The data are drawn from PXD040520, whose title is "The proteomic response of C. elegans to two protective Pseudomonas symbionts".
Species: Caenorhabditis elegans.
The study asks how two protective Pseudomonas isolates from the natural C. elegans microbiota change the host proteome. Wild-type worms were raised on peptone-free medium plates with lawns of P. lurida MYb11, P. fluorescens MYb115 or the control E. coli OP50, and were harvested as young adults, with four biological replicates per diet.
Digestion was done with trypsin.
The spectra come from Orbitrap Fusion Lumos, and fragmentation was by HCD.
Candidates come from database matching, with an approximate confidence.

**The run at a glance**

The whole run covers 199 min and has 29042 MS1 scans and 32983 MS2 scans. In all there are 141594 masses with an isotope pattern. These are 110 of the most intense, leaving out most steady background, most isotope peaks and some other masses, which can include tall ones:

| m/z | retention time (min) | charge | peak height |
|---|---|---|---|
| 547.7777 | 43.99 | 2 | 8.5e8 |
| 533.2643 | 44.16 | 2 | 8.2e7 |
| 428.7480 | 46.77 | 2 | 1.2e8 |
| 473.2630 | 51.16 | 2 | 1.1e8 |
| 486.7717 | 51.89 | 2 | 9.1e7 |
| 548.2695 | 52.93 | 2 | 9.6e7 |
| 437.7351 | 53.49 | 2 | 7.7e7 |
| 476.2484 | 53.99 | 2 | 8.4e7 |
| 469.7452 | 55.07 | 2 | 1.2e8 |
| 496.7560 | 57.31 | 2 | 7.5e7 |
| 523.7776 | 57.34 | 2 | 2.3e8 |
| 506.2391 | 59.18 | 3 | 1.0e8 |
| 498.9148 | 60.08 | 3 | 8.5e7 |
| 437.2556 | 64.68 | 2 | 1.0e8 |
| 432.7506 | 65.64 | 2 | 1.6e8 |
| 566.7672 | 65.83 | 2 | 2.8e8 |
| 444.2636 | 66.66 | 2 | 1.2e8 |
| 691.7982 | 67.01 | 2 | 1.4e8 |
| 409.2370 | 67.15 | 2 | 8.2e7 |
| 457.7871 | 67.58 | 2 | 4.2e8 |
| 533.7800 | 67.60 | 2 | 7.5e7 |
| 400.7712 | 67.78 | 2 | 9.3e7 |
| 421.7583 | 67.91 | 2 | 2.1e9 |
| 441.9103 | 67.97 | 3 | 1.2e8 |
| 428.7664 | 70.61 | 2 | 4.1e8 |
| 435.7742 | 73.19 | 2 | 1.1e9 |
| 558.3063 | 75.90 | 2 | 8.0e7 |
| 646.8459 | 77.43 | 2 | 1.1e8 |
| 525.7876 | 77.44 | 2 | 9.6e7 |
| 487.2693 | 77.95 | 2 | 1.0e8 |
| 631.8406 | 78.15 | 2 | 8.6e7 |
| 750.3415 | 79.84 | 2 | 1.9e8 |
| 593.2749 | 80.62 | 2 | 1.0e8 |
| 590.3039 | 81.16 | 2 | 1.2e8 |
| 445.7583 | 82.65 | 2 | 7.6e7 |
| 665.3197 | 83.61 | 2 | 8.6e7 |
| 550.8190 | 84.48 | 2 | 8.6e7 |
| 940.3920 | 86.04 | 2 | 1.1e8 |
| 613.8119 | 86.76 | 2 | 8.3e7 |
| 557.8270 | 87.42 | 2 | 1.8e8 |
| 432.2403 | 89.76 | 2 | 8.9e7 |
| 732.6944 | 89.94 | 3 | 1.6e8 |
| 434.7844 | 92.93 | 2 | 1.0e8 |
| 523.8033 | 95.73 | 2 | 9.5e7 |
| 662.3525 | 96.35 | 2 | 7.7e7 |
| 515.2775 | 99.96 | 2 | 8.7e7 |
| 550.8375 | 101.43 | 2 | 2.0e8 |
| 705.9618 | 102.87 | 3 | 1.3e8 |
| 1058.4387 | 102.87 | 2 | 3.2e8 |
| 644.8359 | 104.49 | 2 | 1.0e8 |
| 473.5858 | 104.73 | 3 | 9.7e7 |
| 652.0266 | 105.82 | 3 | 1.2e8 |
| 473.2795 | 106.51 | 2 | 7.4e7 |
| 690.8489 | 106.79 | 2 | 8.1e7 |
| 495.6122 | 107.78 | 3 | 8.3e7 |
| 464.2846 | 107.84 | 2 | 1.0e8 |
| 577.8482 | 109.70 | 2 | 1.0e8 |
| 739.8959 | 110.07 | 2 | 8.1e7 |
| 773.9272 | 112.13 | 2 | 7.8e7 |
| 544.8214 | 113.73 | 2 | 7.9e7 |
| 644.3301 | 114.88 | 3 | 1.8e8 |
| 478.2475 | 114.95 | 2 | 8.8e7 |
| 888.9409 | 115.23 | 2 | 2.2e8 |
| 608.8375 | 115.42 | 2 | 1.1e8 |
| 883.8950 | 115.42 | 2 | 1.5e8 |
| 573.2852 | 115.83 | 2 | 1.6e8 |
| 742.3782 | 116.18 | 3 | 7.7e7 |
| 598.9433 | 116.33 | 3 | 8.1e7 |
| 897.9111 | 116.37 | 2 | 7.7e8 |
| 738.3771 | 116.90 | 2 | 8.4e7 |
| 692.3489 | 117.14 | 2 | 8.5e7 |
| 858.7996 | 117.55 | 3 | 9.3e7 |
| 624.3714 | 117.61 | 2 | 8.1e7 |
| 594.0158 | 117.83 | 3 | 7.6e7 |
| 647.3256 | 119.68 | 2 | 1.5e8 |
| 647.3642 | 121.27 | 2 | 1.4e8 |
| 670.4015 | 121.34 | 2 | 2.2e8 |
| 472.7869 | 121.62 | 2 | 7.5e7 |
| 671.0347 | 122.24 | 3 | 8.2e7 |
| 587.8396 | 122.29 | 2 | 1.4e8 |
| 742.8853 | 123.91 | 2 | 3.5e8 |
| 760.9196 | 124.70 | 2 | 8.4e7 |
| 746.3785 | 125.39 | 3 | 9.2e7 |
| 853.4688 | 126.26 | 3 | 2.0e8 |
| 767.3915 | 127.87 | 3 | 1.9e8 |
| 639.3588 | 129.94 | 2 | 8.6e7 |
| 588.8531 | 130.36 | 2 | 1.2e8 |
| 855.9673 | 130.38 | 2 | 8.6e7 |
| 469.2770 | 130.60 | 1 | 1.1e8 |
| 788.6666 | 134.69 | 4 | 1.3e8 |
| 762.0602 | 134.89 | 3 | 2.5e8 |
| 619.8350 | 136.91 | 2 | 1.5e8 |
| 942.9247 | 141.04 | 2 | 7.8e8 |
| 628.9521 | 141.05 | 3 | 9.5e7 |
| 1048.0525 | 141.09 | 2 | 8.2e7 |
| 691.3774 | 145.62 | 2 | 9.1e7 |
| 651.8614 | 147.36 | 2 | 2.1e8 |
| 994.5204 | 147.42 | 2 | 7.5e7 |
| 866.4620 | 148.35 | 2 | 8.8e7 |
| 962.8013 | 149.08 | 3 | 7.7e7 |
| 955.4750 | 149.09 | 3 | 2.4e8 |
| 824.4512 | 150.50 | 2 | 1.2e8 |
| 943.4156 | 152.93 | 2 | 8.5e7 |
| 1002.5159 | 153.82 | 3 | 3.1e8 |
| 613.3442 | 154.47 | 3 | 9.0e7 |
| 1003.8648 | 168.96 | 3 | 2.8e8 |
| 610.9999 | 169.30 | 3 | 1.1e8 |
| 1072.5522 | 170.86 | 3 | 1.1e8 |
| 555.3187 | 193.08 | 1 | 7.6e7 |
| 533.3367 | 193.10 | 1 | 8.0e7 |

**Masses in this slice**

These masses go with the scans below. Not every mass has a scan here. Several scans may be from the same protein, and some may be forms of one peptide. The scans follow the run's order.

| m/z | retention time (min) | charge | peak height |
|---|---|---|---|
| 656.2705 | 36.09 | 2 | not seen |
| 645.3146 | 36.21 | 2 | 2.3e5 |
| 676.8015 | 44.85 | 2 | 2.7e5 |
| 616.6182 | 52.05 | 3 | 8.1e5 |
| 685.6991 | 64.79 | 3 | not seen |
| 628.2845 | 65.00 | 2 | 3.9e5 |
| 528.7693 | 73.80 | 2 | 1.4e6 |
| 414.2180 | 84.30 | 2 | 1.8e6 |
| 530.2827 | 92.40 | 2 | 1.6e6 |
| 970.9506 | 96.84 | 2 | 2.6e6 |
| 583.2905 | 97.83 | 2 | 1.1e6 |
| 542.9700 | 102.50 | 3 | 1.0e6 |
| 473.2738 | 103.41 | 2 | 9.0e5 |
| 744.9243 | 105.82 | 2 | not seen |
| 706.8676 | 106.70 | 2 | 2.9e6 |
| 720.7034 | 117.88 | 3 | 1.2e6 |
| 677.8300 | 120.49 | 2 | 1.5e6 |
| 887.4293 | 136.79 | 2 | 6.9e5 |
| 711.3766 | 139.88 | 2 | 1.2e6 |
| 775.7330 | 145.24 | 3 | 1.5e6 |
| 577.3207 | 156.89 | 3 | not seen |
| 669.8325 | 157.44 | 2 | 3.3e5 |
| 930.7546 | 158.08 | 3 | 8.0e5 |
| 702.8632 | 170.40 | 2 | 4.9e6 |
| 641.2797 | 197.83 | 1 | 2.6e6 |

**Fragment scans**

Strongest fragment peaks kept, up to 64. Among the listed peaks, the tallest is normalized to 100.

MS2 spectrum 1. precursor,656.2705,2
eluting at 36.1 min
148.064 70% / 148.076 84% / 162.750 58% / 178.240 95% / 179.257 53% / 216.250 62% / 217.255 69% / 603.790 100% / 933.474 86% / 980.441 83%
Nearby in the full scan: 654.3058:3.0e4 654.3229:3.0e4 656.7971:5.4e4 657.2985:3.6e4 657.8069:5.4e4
Peptide candidates: no peptide assigned

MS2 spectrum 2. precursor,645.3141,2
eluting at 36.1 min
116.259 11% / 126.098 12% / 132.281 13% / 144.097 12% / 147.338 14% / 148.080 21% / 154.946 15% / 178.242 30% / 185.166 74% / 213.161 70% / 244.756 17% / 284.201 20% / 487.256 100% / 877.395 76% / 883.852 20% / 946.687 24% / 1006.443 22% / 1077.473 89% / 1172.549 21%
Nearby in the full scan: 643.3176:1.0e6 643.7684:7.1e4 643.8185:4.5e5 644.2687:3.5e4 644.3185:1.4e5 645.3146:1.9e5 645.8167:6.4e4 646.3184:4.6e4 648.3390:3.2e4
Peptide candidates: {"VLAESTSDPNEK": 0.90}
Matched peaks:
116.259 11% none / 126.098 12% none / 132.281 13% none / 144.097 12% none / 147.338 14% none / 148.080 21% none / 154.946 15% none / 178.242 30% none / 185.166 74% a2 / 213.161 70% b2 / 244.756 17% none / 284.201 20% b3 / 487.256 100% y4 / 877.395 76% y8 / 883.852 20% none / 946.687 24% none / 1006.443 22% y9 / 1077.473 89% y10 / 1172.549 21% y11-H2O

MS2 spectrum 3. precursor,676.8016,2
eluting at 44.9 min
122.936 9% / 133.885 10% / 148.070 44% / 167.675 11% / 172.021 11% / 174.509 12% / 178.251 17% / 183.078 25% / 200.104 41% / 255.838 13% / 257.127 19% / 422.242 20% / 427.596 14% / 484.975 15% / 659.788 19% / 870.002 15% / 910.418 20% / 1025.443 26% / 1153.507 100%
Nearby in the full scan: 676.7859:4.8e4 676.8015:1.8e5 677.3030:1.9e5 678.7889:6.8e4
Peptide candidates: {"AQGADEETEFQK": 0.90}
Matched peaks:
122.936 9% none / 133.885 10% none / 148.070 44% none / 167.675 11% none / 172.021 11% none / 174.509 12% none / 178.251 17% none / 183.078 25% b2-NH3 / 200.104 41% b2 / 255.838 13% none / 257.127 19% b3 / 422.242 20% y3 / 427.596 14% none / 484.975 15% none / 659.788 19% none / 870.002 15% none / 910.418 20% y7 / 1025.443 26% y8 / 1153.507 100% y10

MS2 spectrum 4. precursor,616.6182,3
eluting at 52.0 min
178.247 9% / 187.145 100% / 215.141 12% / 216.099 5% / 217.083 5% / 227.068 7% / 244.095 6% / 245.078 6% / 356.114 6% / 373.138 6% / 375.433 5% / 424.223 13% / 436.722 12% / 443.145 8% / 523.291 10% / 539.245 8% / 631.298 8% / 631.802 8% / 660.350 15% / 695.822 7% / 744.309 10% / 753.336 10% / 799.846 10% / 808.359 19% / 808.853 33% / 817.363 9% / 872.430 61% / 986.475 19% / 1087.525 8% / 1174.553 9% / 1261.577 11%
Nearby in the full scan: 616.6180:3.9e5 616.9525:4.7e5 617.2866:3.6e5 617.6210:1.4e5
Peptide candidates: {"TIQDESSTNPDHVGGYK": 0.99}
Matched peaks:
178.247 9% none / 187.145 100% a2 / 215.141 12% b2 / 216.099 5% TN internal / 217.083 5% ES internal / 227.068 7% DE-H2O internal / 244.095 6% QD internal / 245.078 6% DE internal / 356.114 6% none / 373.138 6% QDE internal / 375.433 5% none / 424.223 13% y4 / 436.722 12% y8²⁺ / 443.145 8% none / 523.291 10% y5 / 539.245 8% none / 631.298 8% y12²⁺ / 631.802 8% y12²⁺ isotope / 660.350 15% y6 / 695.822 7% y13²⁺ / 744.309 10% b7-NH3 / 753.336 10% y14²⁺ / 799.846 10% none / 808.359 19% y15-H2O²⁺ / 808.853 33% y15-NH3²⁺ / 817.363 9% y15²⁺ / 872.430 61% y8 / 986.475 19% y9 / 1087.525 8% y10 / 1174.553 9% y11 / 1261.577 11% y12

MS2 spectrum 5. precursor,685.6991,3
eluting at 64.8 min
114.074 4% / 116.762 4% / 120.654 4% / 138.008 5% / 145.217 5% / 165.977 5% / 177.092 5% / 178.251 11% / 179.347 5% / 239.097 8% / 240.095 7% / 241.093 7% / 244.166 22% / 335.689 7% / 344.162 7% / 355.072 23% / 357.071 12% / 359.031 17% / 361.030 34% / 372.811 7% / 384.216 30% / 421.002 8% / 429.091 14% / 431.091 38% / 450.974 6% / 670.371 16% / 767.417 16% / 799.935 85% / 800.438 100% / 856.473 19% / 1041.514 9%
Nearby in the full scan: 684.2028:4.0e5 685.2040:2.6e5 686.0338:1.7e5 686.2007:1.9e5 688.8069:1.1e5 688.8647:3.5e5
Peptide candidates: {"SGAQLPQRPGAPGAPPAANAAR": 0.60}
Matched peaks:
114.074 4% none / 116.762 4% none / 120.654 4% none / 138.008 5% none / 145.217 5% none / 165.977 5% none / 177.092 5% none / 178.251 11% none / 179.347 5% none / 239.097 8% none / 240.095 7% none / 241.093 7% none / 244.166 22% none / 335.689 7% y7²⁺ / 344.162 7% b4 / 355.072 23% none / 357.071 12% none / 359.031 17% none / 361.030 34% none / 372.811 7% none / 384.216 30% y8²⁺ / 421.002 8% none / 429.091 14% none / 431.091 38% none / 450.974 6% none / 670.371 16% y7 / 767.417 16% y8 / 799.935 85% y17²⁺ / 800.438 100% y17²⁺ isotope / 856.473 19% y18²⁺ / 1041.514 9% none

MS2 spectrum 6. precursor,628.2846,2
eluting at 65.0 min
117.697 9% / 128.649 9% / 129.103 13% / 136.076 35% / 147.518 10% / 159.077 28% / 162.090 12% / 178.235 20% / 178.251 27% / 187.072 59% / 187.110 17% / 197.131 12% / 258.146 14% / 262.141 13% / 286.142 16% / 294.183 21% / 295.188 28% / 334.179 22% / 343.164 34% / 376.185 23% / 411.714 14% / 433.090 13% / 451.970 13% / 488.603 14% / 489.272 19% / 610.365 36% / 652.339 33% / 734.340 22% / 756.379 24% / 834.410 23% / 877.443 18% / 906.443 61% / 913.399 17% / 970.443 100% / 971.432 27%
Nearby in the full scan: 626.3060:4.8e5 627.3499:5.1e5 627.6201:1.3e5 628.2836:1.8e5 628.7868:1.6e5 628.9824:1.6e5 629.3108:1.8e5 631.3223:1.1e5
Peptide candidates: {"DAVGNM[Oxidation]YLNDK": 0.99}
Matched peaks:
117.697 9% none / 128.649 9% none / 129.103 13% y1-H2O / 136.076 35% immonium Y / 147.518 10% none / 159.077 28% a2 / 162.090 12% none / 178.235 20% none / 178.251 27% none / 187.072 59% b2 / 187.110 17% none / 197.131 12% none / 258.146 14% a3 / 262.141 13% y2 / 286.142 16% b3 / 294.183 21% none / 295.188 28% none / 334.179 22% none / 343.164 34% b4 / 376.185 23% y3 / 411.714 14% none / 433.090 13% none / 451.970 13% none / 488.603 14% none / 489.272 19% y4 / 610.365 36% none / 652.339 33% y5 / 734.340 22% none / 756.379 24% none / 834.410 23% none / 877.443 18% none / 906.443 61% y8-CH4SO / 913.399 17% none / 970.443 100% y8 / 971.432 27% none

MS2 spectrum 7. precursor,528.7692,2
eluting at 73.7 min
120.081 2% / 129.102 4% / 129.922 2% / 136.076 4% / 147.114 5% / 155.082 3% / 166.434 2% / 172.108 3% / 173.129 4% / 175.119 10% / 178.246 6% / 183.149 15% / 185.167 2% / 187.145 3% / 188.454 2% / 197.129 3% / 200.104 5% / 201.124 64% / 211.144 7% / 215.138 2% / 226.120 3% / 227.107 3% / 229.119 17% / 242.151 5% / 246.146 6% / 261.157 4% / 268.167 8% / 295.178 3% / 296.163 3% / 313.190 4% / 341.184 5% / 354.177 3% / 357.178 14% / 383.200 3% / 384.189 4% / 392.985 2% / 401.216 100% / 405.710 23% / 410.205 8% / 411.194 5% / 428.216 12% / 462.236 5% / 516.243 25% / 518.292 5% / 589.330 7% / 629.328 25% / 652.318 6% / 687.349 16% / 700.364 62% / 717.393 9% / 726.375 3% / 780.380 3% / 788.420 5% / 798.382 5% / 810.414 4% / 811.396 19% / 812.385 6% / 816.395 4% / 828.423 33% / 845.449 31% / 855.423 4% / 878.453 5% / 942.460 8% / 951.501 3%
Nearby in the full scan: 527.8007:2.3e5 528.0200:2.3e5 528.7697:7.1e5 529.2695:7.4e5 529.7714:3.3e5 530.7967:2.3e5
Peptide candidates: {"DIQAIDPER": 0.99}
Matched peaks:
120.081 2% none / 129.102 4% none / 129.922 2% none / 136.076 4% none / 147.114 5% none / 155.082 3% none / 166.434 2% none / 172.108 3% QA-CO internal / 173.129 4% none / 175.119 10% y1 / 178.246 6% none / 183.149 15% none / 185.167 2% none / 187.145 3% none / 188.454 2% none / 197.129 3% none / 200.104 5% QA internal / 201.124 64% a2 / 211.144 7% none / 215.138 2% none / 226.120 3% none / 227.107 3% none / 229.119 17% b2 / 242.151 5% IQ internal / 246.146 6% none / 261.157 4% none / 268.167 8% none / 295.178 3% none / 296.163 3% none / 313.190 4% IQA internal / 341.184 5% none / 354.177 3% none / 357.178 14% b3 / 383.200 3% y3-H2O / 384.189 4% y3-NH3 / 392.985 2% none / 401.216 100% y3 / 405.710 23% y7-H2O²⁺ / 410.205 8% b4-H2O / 411.194 5% none / 428.216 12% b4 / 462.236 5% none / 516.243 25% y4 / 518.292 5% none / 589.330 7% none / 629.328 25% y5 / 652.318 6% none / 687.349 16% none / 700.364 62% y6 / 717.393 9% none / 726.375 3% none / 780.380 3% none / 788.420 5% none / 798.382 5% none / 810.414 4% y7-H2O / 811.396 19% y7-NH3 / 812.385 6% none / 816.395 4% none / 828.423 33% y7 / 845.449 31% none / 855.423 4% none / 878.453 5% none / 942.460 8% none / 951.501 3% none

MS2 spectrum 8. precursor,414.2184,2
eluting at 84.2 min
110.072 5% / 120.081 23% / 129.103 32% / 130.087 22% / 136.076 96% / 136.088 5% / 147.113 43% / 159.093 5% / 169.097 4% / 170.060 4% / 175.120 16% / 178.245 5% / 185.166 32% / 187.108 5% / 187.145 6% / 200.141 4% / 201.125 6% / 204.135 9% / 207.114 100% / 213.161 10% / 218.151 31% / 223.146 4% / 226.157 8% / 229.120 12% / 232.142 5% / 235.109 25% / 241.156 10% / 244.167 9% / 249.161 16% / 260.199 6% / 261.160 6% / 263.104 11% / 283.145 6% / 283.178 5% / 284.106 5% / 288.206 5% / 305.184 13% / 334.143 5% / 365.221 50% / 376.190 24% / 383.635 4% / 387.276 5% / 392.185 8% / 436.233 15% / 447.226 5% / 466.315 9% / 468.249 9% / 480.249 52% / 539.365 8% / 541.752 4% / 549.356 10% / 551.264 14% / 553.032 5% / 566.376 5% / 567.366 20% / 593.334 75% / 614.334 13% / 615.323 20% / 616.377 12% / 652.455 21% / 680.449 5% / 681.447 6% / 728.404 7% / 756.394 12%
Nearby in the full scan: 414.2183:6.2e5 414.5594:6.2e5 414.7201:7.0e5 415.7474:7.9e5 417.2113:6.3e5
Peptide candidates: {"AYIDFAK": 0.99}
Matched peaks:
110.072 5% none / 120.081 23% immonium F / 129.103 32% y1-H2O / 130.087 22% y1-NH3 / 136.076 96% immonium Y / 136.088 5% none / 147.113 43% y1 / 159.093 5% none / 169.097 4% none / 170.060 4% none / 175.120 16% none / 178.245 5% none / 185.166 32% none / 187.108 5% none / 187.145 6% none / 200.141 4% y2-H2O / 201.125 6% y2-NH3 / 204.135 9% none / 207.114 100% a2 / 213.161 10% none / 218.151 31% y2 / 223.146 4% none / 226.157 8% none / 229.120 12% ID internal / 232.142 5% none / 235.109 25% b2 / 241.156 10% none / 244.167 9% none / 249.161 16% none / 260.199 6% none / 261.160 6% none / 263.104 11% DF internal / 283.145 6% none / 283.178 5% none / 284.106 5% none / 288.206 5% none / 305.184 13% none / 334.143 5% DFA internal / 365.221 50% y3 / 376.190 24% IDF internal / 383.635 4% none / 387.276 5% none / 392.185 8% YID internal / 436.233 15% none / 447.226 5% IDFA internal / 466.315 9% none / 468.249 9% none / 480.249 52% y4 / 539.365 8% none / 541.752 4% none / 549.356 10% none / 551.264 14% none / 553.032 5% none / 566.376 5% none / 567.366 20% none / 593.334 75% y5 / 614.334 13% none / 615.323 20% none / 616.377 12% none / 652.455 21% none / 680.449 5% none / 681.447 6% none / 728.404 7% none / 756.394 12% y6

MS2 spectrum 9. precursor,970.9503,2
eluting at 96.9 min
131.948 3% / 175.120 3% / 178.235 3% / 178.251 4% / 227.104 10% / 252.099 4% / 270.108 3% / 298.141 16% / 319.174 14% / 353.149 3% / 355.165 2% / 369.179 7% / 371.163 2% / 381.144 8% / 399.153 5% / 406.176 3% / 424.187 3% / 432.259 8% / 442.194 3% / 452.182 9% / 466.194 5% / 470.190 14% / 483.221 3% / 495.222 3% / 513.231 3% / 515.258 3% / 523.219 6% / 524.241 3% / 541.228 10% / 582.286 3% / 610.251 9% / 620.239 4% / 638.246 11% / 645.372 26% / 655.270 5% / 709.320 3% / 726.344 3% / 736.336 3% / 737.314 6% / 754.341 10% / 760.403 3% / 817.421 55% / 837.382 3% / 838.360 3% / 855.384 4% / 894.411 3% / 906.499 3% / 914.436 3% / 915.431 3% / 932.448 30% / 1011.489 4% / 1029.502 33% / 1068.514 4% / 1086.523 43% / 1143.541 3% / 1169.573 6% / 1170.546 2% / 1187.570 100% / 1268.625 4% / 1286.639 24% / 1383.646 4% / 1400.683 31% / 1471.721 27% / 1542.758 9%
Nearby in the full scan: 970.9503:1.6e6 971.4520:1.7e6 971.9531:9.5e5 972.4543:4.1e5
Peptide candidates: none found

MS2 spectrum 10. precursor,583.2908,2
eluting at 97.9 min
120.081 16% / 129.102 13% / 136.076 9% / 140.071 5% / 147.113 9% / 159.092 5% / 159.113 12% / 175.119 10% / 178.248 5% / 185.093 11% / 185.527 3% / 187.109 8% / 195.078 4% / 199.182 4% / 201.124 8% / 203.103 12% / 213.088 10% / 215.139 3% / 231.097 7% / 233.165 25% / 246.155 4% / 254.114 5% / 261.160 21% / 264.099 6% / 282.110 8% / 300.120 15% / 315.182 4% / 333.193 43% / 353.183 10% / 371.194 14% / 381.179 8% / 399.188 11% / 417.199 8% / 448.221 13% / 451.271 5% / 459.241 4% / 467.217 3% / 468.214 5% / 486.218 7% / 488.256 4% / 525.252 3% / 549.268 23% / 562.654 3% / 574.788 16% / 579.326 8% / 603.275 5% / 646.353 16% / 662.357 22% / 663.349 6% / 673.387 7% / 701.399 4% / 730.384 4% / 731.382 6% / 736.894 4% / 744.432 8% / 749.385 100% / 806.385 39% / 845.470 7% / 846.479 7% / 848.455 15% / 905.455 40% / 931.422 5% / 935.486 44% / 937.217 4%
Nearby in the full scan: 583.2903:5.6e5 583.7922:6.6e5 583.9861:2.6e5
Peptide candidates: {"ETSVSLTDWK": 0.99}
Matched peaks:
120.081 16% none / 129.102 13% y1-H2O / 136.076 9% none / 140.071 5% none / 147.113 9% y1 / 159.092 5% immonium W / 159.113 12% SV-CO internal / 175.119 10% none / 178.248 5% none / 185.093 11% none / 185.527 3% none / 187.109 8% SV internal / 195.078 4% none / 199.182 4% none / 201.124 8% SL internal / 203.103 12% a2 / 213.088 10% b2-H2O / 215.139 3% LT internal / 231.097 7% b2 / 233.165 25% none / 246.155 4% none / 254.114 5% none / 261.160 21% none / 264.099 6% none / 282.110 8% none / 300.120 15% b3-H2O / 315.182 4% y2-H2O / 333.193 43% y2 / 353.183 10% none / 371.194 14% none / 381.179 8% none / 399.188 11% b4-H2O / 417.199 8% b4 / 448.221 13% y3 / 451.271 5% none / 459.241 4% y8-H2O²⁺ / 467.217 3% none / 468.214 5% none / 486.218 7% b5-H2O / 488.256 4% none / 525.252 3% none / 549.268 23% y4 / 562.654 3% none / 574.788 16% none / 579.326 8% none / 603.275 5% none / 646.353 16% none / 662.357 22% y5 / 663.349 6% none / 673.387 7% none / 701.399 4% none / 730.384 4% none / 731.382 6% none / 736.894 4% none / 744.432 8% none / 749.385 100% y6 / 806.385 39% none / 845.470 7% none / 846.479 7% none / 848.455 15% y7 / 905.455 40% none / 931.422 5% none / 935.486 44% y8 / 937.217 4% none

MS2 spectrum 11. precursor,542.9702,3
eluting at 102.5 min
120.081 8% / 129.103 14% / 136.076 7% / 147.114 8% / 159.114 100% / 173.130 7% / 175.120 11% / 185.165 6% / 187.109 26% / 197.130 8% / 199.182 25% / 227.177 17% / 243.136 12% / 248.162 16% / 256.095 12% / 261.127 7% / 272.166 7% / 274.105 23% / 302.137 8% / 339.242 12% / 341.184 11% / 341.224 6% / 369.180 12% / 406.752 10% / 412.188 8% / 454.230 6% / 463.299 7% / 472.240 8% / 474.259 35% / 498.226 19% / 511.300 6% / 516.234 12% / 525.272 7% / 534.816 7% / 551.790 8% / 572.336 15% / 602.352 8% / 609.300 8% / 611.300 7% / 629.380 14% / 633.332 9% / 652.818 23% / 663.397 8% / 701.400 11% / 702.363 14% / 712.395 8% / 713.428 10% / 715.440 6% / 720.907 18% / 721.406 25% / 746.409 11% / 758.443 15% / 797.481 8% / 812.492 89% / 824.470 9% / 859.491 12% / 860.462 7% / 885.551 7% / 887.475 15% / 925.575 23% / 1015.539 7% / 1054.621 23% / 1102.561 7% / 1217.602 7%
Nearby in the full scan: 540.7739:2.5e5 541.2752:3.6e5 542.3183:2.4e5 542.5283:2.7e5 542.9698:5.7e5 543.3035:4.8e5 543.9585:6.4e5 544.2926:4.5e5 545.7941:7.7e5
Peptide candidates: {"SVDGTIELPLKPETK": 0.99}
Matched peaks:
120.081 8% none / 129.103 14% y1-H2O / 136.076 7% none / 147.114 8% y1 / 159.114 100% a2 / 173.130 7% none / 175.120 11% none / 185.165 6% none / 187.109 26% b2 / 197.130 8% none / 199.182 25% none / 227.177 17% none / 243.136 12% IE internal / 248.162 16% y2 / 256.095 12% DGT-H2O internal / 261.127 7% none / 272.166 7% none / 274.105 23% DGT internal / 302.137 8% b3 / 339.242 12% PLK internal / 341.184 11% none / 341.224 6% none / 369.180 12% none / 406.752 10% y7²⁺ / 412.188 8% none / 454.230 6% none / 463.299 7% none / 472.240 8% none / 474.259 35% y4 / 498.226 19% none / 511.300 6% none / 516.234 12% none / 525.272 7% none / 534.816 7% none / 551.790 8% none / 572.336 15% none / 602.352 8% y5 / 609.300 8% none / 611.300 7% none / 629.380 14% none / 633.332 9% none / 652.818 23% none / 663.397 8% y12²⁺ / 701.400 11% none / 702.363 14% none / 712.395 8% y13-NH3²⁺ / 713.428 10% none / 715.440 6% y6 / 720.907 18% y13²⁺ / 721.406 25% y13²⁺ isotope / 746.409 11% none / 758.443 15% none / 797.481 8% none / 812.492 89% y7 / 824.470 9% none / 859.491 12% none / 860.462 7% none / 885.551 7% none / 887.475 15% none / 925.575 23% y8 / 1015.539 7% none / 1054.621 23% y9 / 1102.561 7% none / 1217.602 7% none

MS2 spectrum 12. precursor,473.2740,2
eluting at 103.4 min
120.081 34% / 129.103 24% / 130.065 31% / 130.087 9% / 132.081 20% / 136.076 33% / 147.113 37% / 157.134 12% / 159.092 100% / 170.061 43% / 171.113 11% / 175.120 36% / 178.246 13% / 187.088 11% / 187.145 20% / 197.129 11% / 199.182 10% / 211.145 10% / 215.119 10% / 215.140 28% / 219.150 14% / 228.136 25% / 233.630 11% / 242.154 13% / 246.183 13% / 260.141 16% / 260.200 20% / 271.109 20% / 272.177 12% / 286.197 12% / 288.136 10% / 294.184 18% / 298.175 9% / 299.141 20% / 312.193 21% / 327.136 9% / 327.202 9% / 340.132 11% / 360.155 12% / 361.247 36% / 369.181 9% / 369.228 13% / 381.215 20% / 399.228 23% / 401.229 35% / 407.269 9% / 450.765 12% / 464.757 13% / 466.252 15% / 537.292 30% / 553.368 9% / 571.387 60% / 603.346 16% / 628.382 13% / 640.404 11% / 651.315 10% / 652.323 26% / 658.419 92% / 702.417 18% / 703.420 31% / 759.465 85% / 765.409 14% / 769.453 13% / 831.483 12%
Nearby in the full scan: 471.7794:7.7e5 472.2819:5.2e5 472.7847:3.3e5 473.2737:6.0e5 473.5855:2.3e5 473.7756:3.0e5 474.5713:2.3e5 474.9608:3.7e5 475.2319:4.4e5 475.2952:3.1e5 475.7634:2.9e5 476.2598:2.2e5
Peptide candidates: {"WTSPLTIK": 0.99}
Matched peaks:
120.081 34% none / 129.103 24% y1-H2O / 130.065 31% none / 130.087 9% y1-NH3 / 132.081 20% none / 136.076 33% none / 147.113 37% y1 / 157.134 12% none / 159.092 100% immonium W / 170.061 43% none / 171.113 11% none / 175.120 36% none / 178.246 13% none / 187.088 11% none / 187.145 20% none / 197.129 11% none / 199.182 10% none / 211.145 10% none / 215.119 10% none / 215.140 28% none / 219.150 14% none / 228.136 25% none / 233.630 11% none / 242.154 13% none / 246.183 13% none / 260.141 16% a2 / 260.200 20% y2 / 271.109 20% none / 272.177 12% none / 286.197 12% y5²⁺ / 288.136 10% b2 / 294.184 18% PLT-H2O internal / 298.175 9% none / 299.141 20% none / 312.193 21% PLT internal / 327.136 9% none / 327.202 9% none / 340.132 11% none / 360.155 12% none / 361.247 36% y3 / 369.181 9% none / 369.228 13% none / 381.215 20% none / 399.228 23% TSPL internal / 401.229 35% none / 407.269 9% none / 450.765 12% none / 464.757 13% none / 466.252 15% none / 537.292 30% none / 553.368 9% none / 571.387 60% y5 / 603.346 16% none / 628.382 13% none / 640.404 11% y6-H2O / 651.315 10% none / 652.323 26% none / 658.419 92% y6 / 702.417 18% none / 703.420 31% none / 759.465 85% y7 / 765.409 14% none / 769.453 13% none / 831.483 12% none

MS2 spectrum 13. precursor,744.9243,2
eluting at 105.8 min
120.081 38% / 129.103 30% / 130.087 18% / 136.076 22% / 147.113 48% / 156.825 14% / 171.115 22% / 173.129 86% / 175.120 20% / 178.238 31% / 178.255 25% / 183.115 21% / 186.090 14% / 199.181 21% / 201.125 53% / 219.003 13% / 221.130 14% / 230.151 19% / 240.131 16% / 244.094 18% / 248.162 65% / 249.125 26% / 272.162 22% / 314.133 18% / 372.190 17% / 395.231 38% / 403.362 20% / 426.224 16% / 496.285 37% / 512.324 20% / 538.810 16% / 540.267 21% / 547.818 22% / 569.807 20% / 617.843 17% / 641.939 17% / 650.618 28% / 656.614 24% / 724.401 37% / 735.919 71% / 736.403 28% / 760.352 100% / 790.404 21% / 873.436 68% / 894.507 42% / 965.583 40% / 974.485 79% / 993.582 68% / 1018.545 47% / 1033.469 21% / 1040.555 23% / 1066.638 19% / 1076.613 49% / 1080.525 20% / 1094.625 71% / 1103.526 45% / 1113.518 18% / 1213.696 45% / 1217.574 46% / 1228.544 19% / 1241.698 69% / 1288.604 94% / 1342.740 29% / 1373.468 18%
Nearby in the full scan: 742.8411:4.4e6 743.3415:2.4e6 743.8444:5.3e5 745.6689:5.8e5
Peptide candidates: {"LIERPDLGVTFTK": 0.99}
Matched peaks:
120.081 38% immonium F / 129.103 30% y1-H2O / 130.087 18% y1-NH3 / 136.076 22% none / 147.113 48% y1 / 156.825 14% none / 171.115 22% none / 173.129 86% none / 175.120 20% none / 178.238 31% none / 178.255 25% none / 183.115 21% none / 186.090 14% none / 199.181 21% a2 / 201.125 53% none / 219.003 13% none / 221.130 14% none / 230.151 19% y2-H2O / 240.131 16% none / 244.094 18% none / 248.162 65% y2 / 249.125 26% none / 272.162 22% none / 314.133 18% none / 372.190 17% none / 395.231 38% y3 / 403.362 20% none / 426.224 16% none / 496.285 37% y4 / 512.324 20% b4 / 538.810 16% b10-H2O²⁺ / 540.267 21% none / 547.818 22% b10²⁺ / 569.807 20% none / 617.843 17% none / 641.939 17% none / 650.618 28% none / 656.614 24% none / 724.401 37% b6 / 735.919 71% prec-H2O²⁺ / 736.403 28% none / 760.352 100% none / 790.404 21% none / 873.436 68% none / 894.507 42% b8 / 965.583 40% a9 / 974.485 79% none / 993.582 68% b9 / 1018.545 47% none / 1033.469 21% none / 1040.555 23% none / 1066.638 19% none / 1076.613 49% b10-H2O / 1080.525 20% none / 1094.625 71% b10 / 1103.526 45% none / 1113.518 18% none / 1213.696 45% a11 / 1217.574 46% none / 1228.544 19% none / 1241.698 69% b11 / 1288.604 94% none / 1342.740 29% b12 / 1373.468 18% none
Probably co-isolated: TVANETLGYYMAR, 2+, precursor 744.86. Ions: y1 175.120, b2 201.125, b3 272.162, y6 760.352, y7 873.436, y8 974.485, y9 1103.526, y10 1217.574, y11 1288.604

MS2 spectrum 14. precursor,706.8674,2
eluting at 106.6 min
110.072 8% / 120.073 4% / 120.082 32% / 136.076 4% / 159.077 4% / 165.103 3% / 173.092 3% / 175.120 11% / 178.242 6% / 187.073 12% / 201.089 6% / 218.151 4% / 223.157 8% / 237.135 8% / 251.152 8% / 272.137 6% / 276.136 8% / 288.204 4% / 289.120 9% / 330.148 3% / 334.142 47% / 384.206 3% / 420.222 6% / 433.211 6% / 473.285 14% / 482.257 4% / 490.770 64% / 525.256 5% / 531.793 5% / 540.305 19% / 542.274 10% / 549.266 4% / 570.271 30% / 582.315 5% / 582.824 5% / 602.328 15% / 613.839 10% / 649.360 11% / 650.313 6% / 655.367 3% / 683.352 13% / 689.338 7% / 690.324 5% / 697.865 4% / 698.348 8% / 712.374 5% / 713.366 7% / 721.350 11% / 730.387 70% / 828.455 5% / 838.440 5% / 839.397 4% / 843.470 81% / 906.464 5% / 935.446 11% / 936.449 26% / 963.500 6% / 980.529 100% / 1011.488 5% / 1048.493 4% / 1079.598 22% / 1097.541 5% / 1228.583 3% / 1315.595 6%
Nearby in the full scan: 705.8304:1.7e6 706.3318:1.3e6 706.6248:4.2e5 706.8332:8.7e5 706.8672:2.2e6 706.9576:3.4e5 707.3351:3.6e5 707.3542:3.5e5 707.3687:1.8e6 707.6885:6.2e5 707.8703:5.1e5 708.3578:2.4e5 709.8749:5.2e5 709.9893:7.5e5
Peptide candidates: {"DAFVHIQEALNR": 0.99}
Matched peaks:
110.072 8% immonium H / 120.073 4% none / 120.082 32% immonium F / 136.076 4% none / 159.077 4% a2 / 165.103 3% none / 173.092 3% EA-CO internal / 175.120 11% y1 / 178.242 6% none / 187.073 12% b2 / 201.089 6% EA internal / 218.151 4% none / 223.157 8% HI-CO internal / 237.135 8% VH internal / 251.152 8% HI internal / 272.137 6% y2-NH3 / 276.136 8% none / 288.204 4% none / 289.120 9% none / 330.148 3% none / 334.142 47% b3 / 384.206 3% FVH internal / 420.222 6% none / 433.211 6% b4 / 473.285 14% y4 / 482.257 4% y8-NH3²⁺ / 490.770 64% y8²⁺ / 525.256 5% none / 531.793 5% y9-NH3²⁺ / 540.305 19% y9²⁺ / 542.274 10% a5 / 549.266 4% none / 570.271 30% b5 / 582.315 5% none / 582.824 5% none / 602.328 15% y5 / 613.839 10% y10²⁺ / 649.360 11% y11²⁺ / 650.313 6% none / 655.367 3% none / 683.352 13% b6 / 689.338 7% none / 690.324 5% none / 697.865 4% prec-H2O²⁺ / 698.348 8% prec-NH3²⁺ / 712.374 5% y6-H2O / 713.366 7% y6-NH3 / 721.350 11% none / 730.387 70% y6 / 828.455 5% none / 838.440 5% none / 839.397 4% none / 843.470 81% y7 / 906.464 5% none / 935.446 11% none / 936.449 26% none / 963.500 6% y8-NH3 / 980.529 100% y8 / 1011.488 5% b9 / 1048.493 4% none / 1079.598 22% y9 / 1097.541 5% none / 1228.583 3% none / 1315.595 6% none

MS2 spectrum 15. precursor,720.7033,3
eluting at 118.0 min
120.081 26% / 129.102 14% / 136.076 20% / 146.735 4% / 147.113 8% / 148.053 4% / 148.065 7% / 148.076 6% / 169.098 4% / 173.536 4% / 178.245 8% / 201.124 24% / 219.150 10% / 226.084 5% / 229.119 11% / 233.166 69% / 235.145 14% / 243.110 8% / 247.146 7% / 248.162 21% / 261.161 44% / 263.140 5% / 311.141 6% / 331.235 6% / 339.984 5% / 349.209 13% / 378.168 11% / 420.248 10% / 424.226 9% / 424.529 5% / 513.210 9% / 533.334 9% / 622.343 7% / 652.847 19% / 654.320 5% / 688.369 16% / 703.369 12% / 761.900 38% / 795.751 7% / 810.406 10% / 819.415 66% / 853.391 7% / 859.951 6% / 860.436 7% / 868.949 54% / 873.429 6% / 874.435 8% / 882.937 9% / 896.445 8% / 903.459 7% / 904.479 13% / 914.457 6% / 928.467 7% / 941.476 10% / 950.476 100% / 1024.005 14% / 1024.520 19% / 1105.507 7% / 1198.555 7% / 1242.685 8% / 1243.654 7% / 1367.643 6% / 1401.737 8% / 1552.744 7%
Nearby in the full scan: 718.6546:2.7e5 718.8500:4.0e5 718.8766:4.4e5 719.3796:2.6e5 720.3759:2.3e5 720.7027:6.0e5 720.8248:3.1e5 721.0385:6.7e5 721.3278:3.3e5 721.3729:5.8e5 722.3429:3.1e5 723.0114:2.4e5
Peptide candidates: {"LFYVDFAGSRPTGSELATTK": 0.99}
Matched peaks:
120.081 26% immonium F / 129.102 14% y1-H2O / 136.076 20% immonium Y / 146.735 4% none / 147.113 8% y1 / 148.053 4% none / 148.065 7% none / 148.076 6% none / 169.098 4% none / 173.536 4% none / 178.245 8% none / 201.124 24% none / 219.150 10% none / 226.084 5% none / 229.119 11% none / 233.166 69% a2 / 235.145 14% YV-CO internal / 243.110 8% none / 247.146 7% none / 248.162 21% y2 / 261.161 44% b2 / 263.140 5% YV internal / 311.141 6% FY internal / 331.235 6% none / 339.984 5% none / 349.209 13% y3 / 378.168 11% YVD internal / 420.248 10% y4 / 424.226 9% b3 / 424.529 5% none / 513.210 9% none / 533.334 9% y5 / 622.343 7% none / 652.847 19% y13²⁺ / 654.320 5% none / 688.369 16% y14²⁺ / 703.369 12% none / 761.900 38% y15²⁺ / 795.751 7% none / 810.406 10% y16-H2O²⁺ / 819.415 66% y16²⁺ / 853.391 7% none / 859.951 6% y17-H2O²⁺ / 860.436 7% y17-NH3²⁺ / 868.949 54% y17²⁺ / 873.429 6% none / 874.435 8% none / 882.937 9% none / 896.445 8% none / 903.459 7% none / 904.479 13% none / 914.457 6% none / 928.467 7% none / 941.476 10% y18-H2O²⁺ / 950.476 100% y18²⁺ / 1024.005 14% y19²⁺ / 1024.520 19% none / 1105.507 7% none / 1198.555 7% none / 1242.685 8% none / 1243.654 7% none / 1367.643 6% none / 1401.737 8% none / 1552.744 7% none

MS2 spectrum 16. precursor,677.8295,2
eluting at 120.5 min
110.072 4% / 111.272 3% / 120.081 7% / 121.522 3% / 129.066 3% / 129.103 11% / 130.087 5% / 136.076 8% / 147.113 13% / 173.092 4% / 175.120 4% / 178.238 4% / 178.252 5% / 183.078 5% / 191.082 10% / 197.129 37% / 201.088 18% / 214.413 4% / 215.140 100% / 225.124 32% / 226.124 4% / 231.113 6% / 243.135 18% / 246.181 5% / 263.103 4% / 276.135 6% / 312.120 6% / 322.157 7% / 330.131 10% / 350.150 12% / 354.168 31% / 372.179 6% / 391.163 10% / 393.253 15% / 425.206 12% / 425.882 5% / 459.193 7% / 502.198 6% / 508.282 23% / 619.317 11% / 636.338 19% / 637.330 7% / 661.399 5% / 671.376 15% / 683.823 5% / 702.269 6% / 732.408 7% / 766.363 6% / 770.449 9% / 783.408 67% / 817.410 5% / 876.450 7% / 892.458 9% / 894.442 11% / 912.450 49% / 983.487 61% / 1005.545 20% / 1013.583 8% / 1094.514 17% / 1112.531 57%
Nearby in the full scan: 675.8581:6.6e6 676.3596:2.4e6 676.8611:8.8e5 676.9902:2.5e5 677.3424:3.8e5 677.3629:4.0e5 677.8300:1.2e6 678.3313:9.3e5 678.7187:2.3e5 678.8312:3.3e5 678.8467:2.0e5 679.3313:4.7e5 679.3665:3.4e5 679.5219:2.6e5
Peptide candidates: {"EIEAEFQDFVK": 0.99}
Matched peaks:
110.072 4% none / 111.272 3% none / 120.081 7% immonium F / 121.522 3% none / 129.066 3% none / 129.103 11% y1-H2O / 130.087 5% y1-NH3 / 136.076 8% none / 147.113 13% y1 / 173.092 4% EA-CO internal / 175.120 4% none / 178.238 4% none / 178.252 5% none / 183.078 5% EA-H2O internal / 191.082 10% none / 197.129 37% none / 201.088 18% EA internal / 214.413 4% none / 215.140 100% a2 / 225.124 32% b2-H2O / 226.124 4% none / 231.113 6% none / 243.135 18% b2 / 246.181 5% y2 / 263.103 4% DF internal / 276.135 6% FQ internal / 312.120 6% EAE-H2O internal / 322.157 7% none / 330.131 10% EAE internal / 350.150 12% none / 354.168 31% b3-H2O / 372.179 6% b3 / 391.163 10% FQD internal / 393.253 15% y3 / 425.206 12% b4-H2O / 425.882 5% none / 459.193 7% none / 502.198 6% none / 508.282 23% y4 / 619.317 11% y5-NH3 / 636.338 19% y5 / 637.330 7% none / 661.399 5% none / 671.376 15% none / 683.823 5% none / 702.269 6% none / 732.408 7% none / 766.363 6% none / 770.449 9% none / 783.408 67% y6 / 817.410 5% none / 876.450 7% none / 892.458 9% none / 894.442 11% y7-H2O / 912.450 49% y7 / 983.487 61% y8 / 1005.545 20% none / 1013.583 8% none / 1094.514 17% y9-H2O / 1112.531 57% y9

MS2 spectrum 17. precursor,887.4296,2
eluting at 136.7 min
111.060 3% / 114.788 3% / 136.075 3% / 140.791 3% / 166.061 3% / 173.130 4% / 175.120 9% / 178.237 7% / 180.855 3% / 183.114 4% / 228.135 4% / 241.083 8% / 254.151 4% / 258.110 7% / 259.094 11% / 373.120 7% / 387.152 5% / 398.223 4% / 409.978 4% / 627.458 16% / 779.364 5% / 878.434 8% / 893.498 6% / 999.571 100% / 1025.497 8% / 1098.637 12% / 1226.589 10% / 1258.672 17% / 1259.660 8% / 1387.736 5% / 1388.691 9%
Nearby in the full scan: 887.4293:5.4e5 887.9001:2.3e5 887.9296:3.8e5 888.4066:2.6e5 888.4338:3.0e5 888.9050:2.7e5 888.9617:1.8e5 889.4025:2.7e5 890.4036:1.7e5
Peptide candidates: {"GAEEEC[Carbamidomethyl]VPC[Carbamidomethyl]DLLLLR": 0.99}
Matched peaks:
111.060 3% none / 114.788 3% none / 136.075 3% none / 140.791 3% none / 166.061 3% none / 173.130 4% none / 175.120 9% y1 / 178.237 7% none / 180.855 3% none / 183.114 4% none / 228.135 4% none / 241.083 8% EE-H2O internal / 254.151 4% none / 258.110 7% b3 / 259.094 11% EE internal / 373.120 7% PC[Carbamidomethyl]D internal / 387.152 5% b4 / 398.223 4% none / 409.978 4% none / 627.458 16% y5 / 779.364 5% none / 878.434 8% prec-H2O²⁺ / 893.498 6% none / 999.571 100% y8 / 1025.497 8% none / 1098.637 12% y9 / 1226.589 10% none / 1258.672 17% y10 / 1259.660 8% none / 1387.736 5% none / 1388.691 9% none

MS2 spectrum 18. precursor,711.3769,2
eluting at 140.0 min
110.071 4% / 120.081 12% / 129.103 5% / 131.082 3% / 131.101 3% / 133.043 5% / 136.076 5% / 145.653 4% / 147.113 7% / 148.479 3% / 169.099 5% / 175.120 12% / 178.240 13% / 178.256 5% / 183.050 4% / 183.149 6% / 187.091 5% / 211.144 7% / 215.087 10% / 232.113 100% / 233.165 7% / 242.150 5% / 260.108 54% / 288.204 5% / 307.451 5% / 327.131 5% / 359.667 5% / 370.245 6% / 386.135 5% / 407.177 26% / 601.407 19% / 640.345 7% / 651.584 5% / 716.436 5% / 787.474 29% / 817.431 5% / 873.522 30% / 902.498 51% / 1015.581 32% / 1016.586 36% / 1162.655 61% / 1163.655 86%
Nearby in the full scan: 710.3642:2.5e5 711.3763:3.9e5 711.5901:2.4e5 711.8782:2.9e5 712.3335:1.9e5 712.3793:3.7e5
Peptide candidates: {"C[Carbamidomethyl]VFLDADTLVLR": 0.99}
Matched peaks:
110.071 4% none / 120.081 12% immonium F / 129.103 5% none / 131.082 3% none / 131.101 3% none / 133.043 5% a1 / 136.076 5% none / 145.653 4% none / 147.113 7% none / 148.479 3% none / 169.099 5% none / 175.120 12% y1 / 178.240 13% none / 178.256 5% none / 183.050 4% none / 183.149 6% none / 187.091 5% none / 211.144 7% none / 215.087 10% none / 232.113 100% a2 / 233.165 7% none / 242.150 5% none / 260.108 54% b2 / 288.204 5% y2 / 307.451 5% none / 327.131 5% none / 359.667 5% none / 370.245 6% y3-NH3 / 386.135 5% none / 407.177 26% b3 / 601.407 19% y5 / 640.345 7% none / 651.584 5% none / 716.436 5% y6 / 787.474 29% y7 / 817.431 5% none / 873.522 30% none / 902.498 51% y8 / 1015.581 32% y9 / 1016.586 36% y9 isotope / 1162.655 61% y10 / 1163.655 86% y10 isotope

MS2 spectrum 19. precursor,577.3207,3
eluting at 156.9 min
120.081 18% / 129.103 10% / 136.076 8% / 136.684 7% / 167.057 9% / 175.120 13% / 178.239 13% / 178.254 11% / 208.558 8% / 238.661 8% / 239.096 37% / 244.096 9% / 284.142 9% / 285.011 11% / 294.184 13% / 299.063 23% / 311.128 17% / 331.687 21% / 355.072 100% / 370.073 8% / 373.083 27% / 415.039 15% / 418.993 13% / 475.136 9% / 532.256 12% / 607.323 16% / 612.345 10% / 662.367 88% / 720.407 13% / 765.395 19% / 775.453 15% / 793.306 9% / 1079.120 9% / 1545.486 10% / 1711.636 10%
Peptide candidates: {"GVDQLVETIIPYNLR": 0.90}
Matched peaks:
120.081 18% none / 129.103 10% a2 / 136.076 8% immonium Y / 136.684 7% none / 167.057 9% none / 175.120 13% y1 / 178.239 13% none / 178.254 11% none / 208.558 8% none / 238.661 8% none / 239.096 37% none / 244.096 9% none / 284.142 9% none / 285.011 11% none / 294.184 13% none / 299.063 23% none / 311.128 17% none / 331.687 21% y5²⁺ / 355.072 100% none / 370.073 8% none / 373.083 27% none / 415.039 15% none / 418.993 13% none / 475.136 9% none / 532.256 12% none / 607.323 16% none / 612.345 10% b6 / 662.367 88% y5 / 720.407 13% none / 765.395 19% none / 775.453 15% y6 / 793.306 9% none / 1079.120 9% none / 1545.486 10% none / 1711.636 10% none

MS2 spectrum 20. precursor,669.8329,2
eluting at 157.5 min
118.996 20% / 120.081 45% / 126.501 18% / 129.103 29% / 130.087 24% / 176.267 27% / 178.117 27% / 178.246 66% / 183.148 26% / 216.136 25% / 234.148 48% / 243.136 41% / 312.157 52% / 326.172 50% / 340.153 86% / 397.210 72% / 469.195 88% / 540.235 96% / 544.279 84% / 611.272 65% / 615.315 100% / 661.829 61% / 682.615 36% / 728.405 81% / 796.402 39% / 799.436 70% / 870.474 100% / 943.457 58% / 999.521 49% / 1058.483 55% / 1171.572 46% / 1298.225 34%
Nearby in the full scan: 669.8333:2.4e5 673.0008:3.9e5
Peptide candidates: {"[Gln->pyro-Glu]-QDLEAALAFYSK": 0.99}
Matched peaks:
118.996 20% none / 120.081 45% immonium F / 126.501 18% none / 129.103 29% y1-H2O / 130.087 24% y1-NH3 / 176.267 27% none / 178.117 27% none / 178.246 66% none / 183.148 26% none / 216.136 25% y2-H2O / 234.148 48% y2 / 243.136 41% LE internal / 312.157 52% a3 / 326.172 50% none / 340.153 86% b3 / 397.210 72% y3 / 469.195 88% b4 / 540.235 96% b5 / 544.279 84% y4 / 611.272 65% b6 / 615.315 100% y5 / 661.829 61% none / 682.615 36% none / 728.405 81% y6 / 796.402 39% none / 799.436 70% y7 / 870.474 100% y8 / 943.457 58% none / 999.521 49% y9 / 1058.483 55% none / 1171.572 46% none / 1298.225 34% none

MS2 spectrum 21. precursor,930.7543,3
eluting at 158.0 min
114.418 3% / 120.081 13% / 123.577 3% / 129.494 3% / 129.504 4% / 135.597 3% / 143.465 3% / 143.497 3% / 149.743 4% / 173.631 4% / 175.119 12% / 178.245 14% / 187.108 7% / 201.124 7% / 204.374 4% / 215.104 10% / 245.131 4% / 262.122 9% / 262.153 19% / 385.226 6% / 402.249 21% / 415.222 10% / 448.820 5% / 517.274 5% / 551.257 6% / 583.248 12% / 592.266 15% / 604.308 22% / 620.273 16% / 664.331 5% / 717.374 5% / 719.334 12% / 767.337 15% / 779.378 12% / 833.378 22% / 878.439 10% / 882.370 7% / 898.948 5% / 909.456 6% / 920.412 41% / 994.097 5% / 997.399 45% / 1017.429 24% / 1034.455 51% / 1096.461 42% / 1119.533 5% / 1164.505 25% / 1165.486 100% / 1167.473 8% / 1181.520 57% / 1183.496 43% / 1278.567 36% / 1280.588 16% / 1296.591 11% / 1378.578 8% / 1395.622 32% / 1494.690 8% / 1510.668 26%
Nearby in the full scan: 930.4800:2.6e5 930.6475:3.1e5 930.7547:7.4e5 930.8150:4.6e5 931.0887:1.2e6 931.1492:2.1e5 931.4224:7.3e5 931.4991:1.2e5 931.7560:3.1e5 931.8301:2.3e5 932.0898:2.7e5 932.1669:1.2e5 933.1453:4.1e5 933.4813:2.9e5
Peptide candidates: {"[Gln->pyro-Glu]-QLEEHFDDVSIVDVFNSNDSDNLR": 0.99}
Matched peaks:
114.418 3% none / 120.081 13% immonium F / 123.577 3% none / 129.494 3% none / 129.504 4% none / 135.597 3% none / 143.465 3% none / 143.497 3% none / 149.743 4% none / 173.631 4% none / 175.119 12% y1 / 178.245 14% none / 187.108 7% VS internal / 201.124 7% SI internal / 204.374 4% none / 215.104 10% DV internal / 245.131 4% none / 262.122 9% none / 262.153 19% none / 385.226 6% y3-NH3 / 402.249 21% y3 / 415.222 10% DVSI internal / 448.820 5% none / 517.274 5% y4 / 551.257 6% none / 583.248 12% b10-H2O²⁺ / 592.266 15% none / 604.308 22% y5 / 620.273 16% b5 / 664.331 5% none / 717.374 5% none / 719.334 12% y6 / 767.337 15% b6 / 779.378 12% none / 833.378 22% y7 / 878.439 10% none / 882.370 7% b7 / 898.948 5% none / 909.456 6% none / 920.412 41% y8 / 994.097 5% none / 997.399 45% b8 / 1017.429 24% y9-NH3 / 1034.455 51% y9 / 1096.461 42% b9 / 1119.533 5% none / 1164.505 25% y10-NH3 / 1165.486 100% b10-H2O / 1167.473 8% none / 1181.520 57% y10 / 1183.496 43% b10 / 1278.567 36% b11-H2O / 1280.588 16% y11 / 1296.591 11% b11 / 1378.578 8% y12-NH3 / 1395.622 32% none / 1494.690 8% y13 / 1510.668 26% b13

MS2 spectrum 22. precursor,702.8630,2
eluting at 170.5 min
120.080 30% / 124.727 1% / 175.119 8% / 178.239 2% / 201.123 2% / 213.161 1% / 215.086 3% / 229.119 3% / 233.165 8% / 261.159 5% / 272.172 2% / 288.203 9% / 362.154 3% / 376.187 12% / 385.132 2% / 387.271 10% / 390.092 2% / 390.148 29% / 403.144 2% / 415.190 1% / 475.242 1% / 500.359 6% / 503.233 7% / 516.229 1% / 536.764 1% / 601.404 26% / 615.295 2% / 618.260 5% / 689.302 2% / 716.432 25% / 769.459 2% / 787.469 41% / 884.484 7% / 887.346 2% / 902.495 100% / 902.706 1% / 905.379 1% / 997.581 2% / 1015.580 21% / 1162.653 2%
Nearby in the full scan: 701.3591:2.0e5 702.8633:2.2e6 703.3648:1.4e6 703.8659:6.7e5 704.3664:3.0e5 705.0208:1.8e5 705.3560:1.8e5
Relative to scan 18, this peptide measures about 17.03 Da lighter. The peaks in common include that scan's y1, y2, y5, y6, y7, y8, y9 and y10. Moved by the same mass: that scan's b3 to 390.148.
Peptide candidates: {"C[Pyro-carbamidomethyl]VFLDADTLVLR": 0.75}
Matched peaks:
120.080 30% immonium F / 124.727 1% none / 175.119 8% y1 / 178.239 2% none / 201.123 2% LD-CO internal / 213.161 1% LV internal / 215.086 3% a2 / 229.119 3% LD internal / 233.165 8% FL-CO internal / 261.159 5% FL internal / 272.172 2% none / 288.203 9% y2 / 362.154 3% a3 / 376.187 12% FLD internal / 385.132 2% none / 387.271 10% y3 / 390.092 2% none / 390.148 29% b3 / 403.144 2% DADT internal / 415.190 1% none / 475.242 1% a4 / 500.359 6% y4 / 503.233 7% b4 / 516.229 1% none / 536.764 1% none / 601.404 26% y5 / 615.295 2% none / 618.260 5% b5 / 689.302 2% b6 / 716.432 25% y6 / 769.459 2% y7-H2O / 787.469 41% y7 / 884.484 7% y8-H2O / 887.346 2% none / 902.495 100% y8 / 902.706 1% none / 905.379 1% b8 / 997.581 2% none / 1015.580 21% y9 / 1162.653 2% y10

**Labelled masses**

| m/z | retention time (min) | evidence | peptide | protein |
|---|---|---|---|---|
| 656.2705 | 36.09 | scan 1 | unlabelled | - |
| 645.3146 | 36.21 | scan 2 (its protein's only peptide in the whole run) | VLAESTSDPNEK | mtrr-1 (rests on one peptide) |
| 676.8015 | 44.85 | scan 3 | AQGADEETEFQK | npa-1 |
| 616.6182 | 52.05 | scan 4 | TIQDESSTNPDHVGGYK | K02F3.2 |
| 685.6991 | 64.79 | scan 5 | SGAQLPQRPGAPGAPPAANAAR (uncertain) | catp-8, if the peptide is right |
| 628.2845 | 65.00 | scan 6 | DAVGNM[Oxidation]YLNDK | alh-6 |
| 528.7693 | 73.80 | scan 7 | DIQAIDPER | K02F3.2 |
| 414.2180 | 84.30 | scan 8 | AYIDFAK | alh-6 |
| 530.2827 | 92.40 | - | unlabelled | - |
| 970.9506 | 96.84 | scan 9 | unlabelled | - |
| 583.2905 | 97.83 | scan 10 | ETSVSLTDWK | alh-6 |
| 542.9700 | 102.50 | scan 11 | SVDGTIELPLKPETK | catp-8 |
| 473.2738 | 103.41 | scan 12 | WTSPLTIK | alh-6 |
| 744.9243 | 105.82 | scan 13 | LIERPDLGVTFTK | gyg-1 |
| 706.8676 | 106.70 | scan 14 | DAFVHIQEALNR | gyg-1 |
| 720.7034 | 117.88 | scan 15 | LFYVDFAGSRPTGSELATTK | K02F3.2 |
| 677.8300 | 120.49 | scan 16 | EIEAEFQDFVK | npa-1 |
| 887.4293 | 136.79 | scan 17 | GAEEEC[Carbamidomethyl]VPC[Carbamidomethyl]DLLLLR | catp-8 |
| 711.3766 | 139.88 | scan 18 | C[Carbamidomethyl]VFLDADTLVLR | gyg-1 |
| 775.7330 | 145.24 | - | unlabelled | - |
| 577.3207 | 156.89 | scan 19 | GVDQLVETIIPYNLR | catp-8 |
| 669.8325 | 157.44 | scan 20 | [Gln->pyro-Glu]-QDLEAALAFYSK | alh-6 |
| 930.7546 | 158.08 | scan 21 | [Gln->pyro-Glu]-QLEEHFDDVSIVDVFNSNDSDNLR | gyg-1 |
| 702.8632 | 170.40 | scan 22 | C[Pyro-carbamidomethyl]VFLDADTLVLR (uncertain) | gyg-1, if the peptide is right |
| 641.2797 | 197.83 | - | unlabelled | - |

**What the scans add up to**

- Scans 3 and 16: 2 peptides of Nematode polyprotein allergen related, post-translationnally cleaved, the diverse 14.5 kDa cleavage products bind lipids and retinol (164.6 kD) (Npa-1) (npa-1, G5EF32). These scans cover residues 90-101 and 149-159 of its 1440 residues.
- Scans 4, 7 and 15: 3 peptides of Probable calcium-binding mitochondrial carrier K02F3.2 (K02F3.2, Q21153). These scans cover residues 339-347 and 656-692 of its 716 residues.
- Scans 6, 8, 10, 12 and 20: 5 peptides of Multifunctional fusion protein (alh-6, G5EC31). These scans cover residues 48-59, 401-407, 499-509 and 541-558 of its 563 residues.
- Scans 11, 17 and 19: 3 peptides of Probable manganese-transporting ATPase catp-8 (catp-8, P90747). These scans cover residues 2-16, 277-291 and 739-753 of its 1178 residues. Scan 5 may belong here too.
- Scans 13, 14, 18 and 21: 4 peptides of Glycogenin-1 (gyg-1, H2KYQ5). These scans cover residues 49-85, 97-108 and 414-425 of its 429 residues. Scan 22 may belong here too.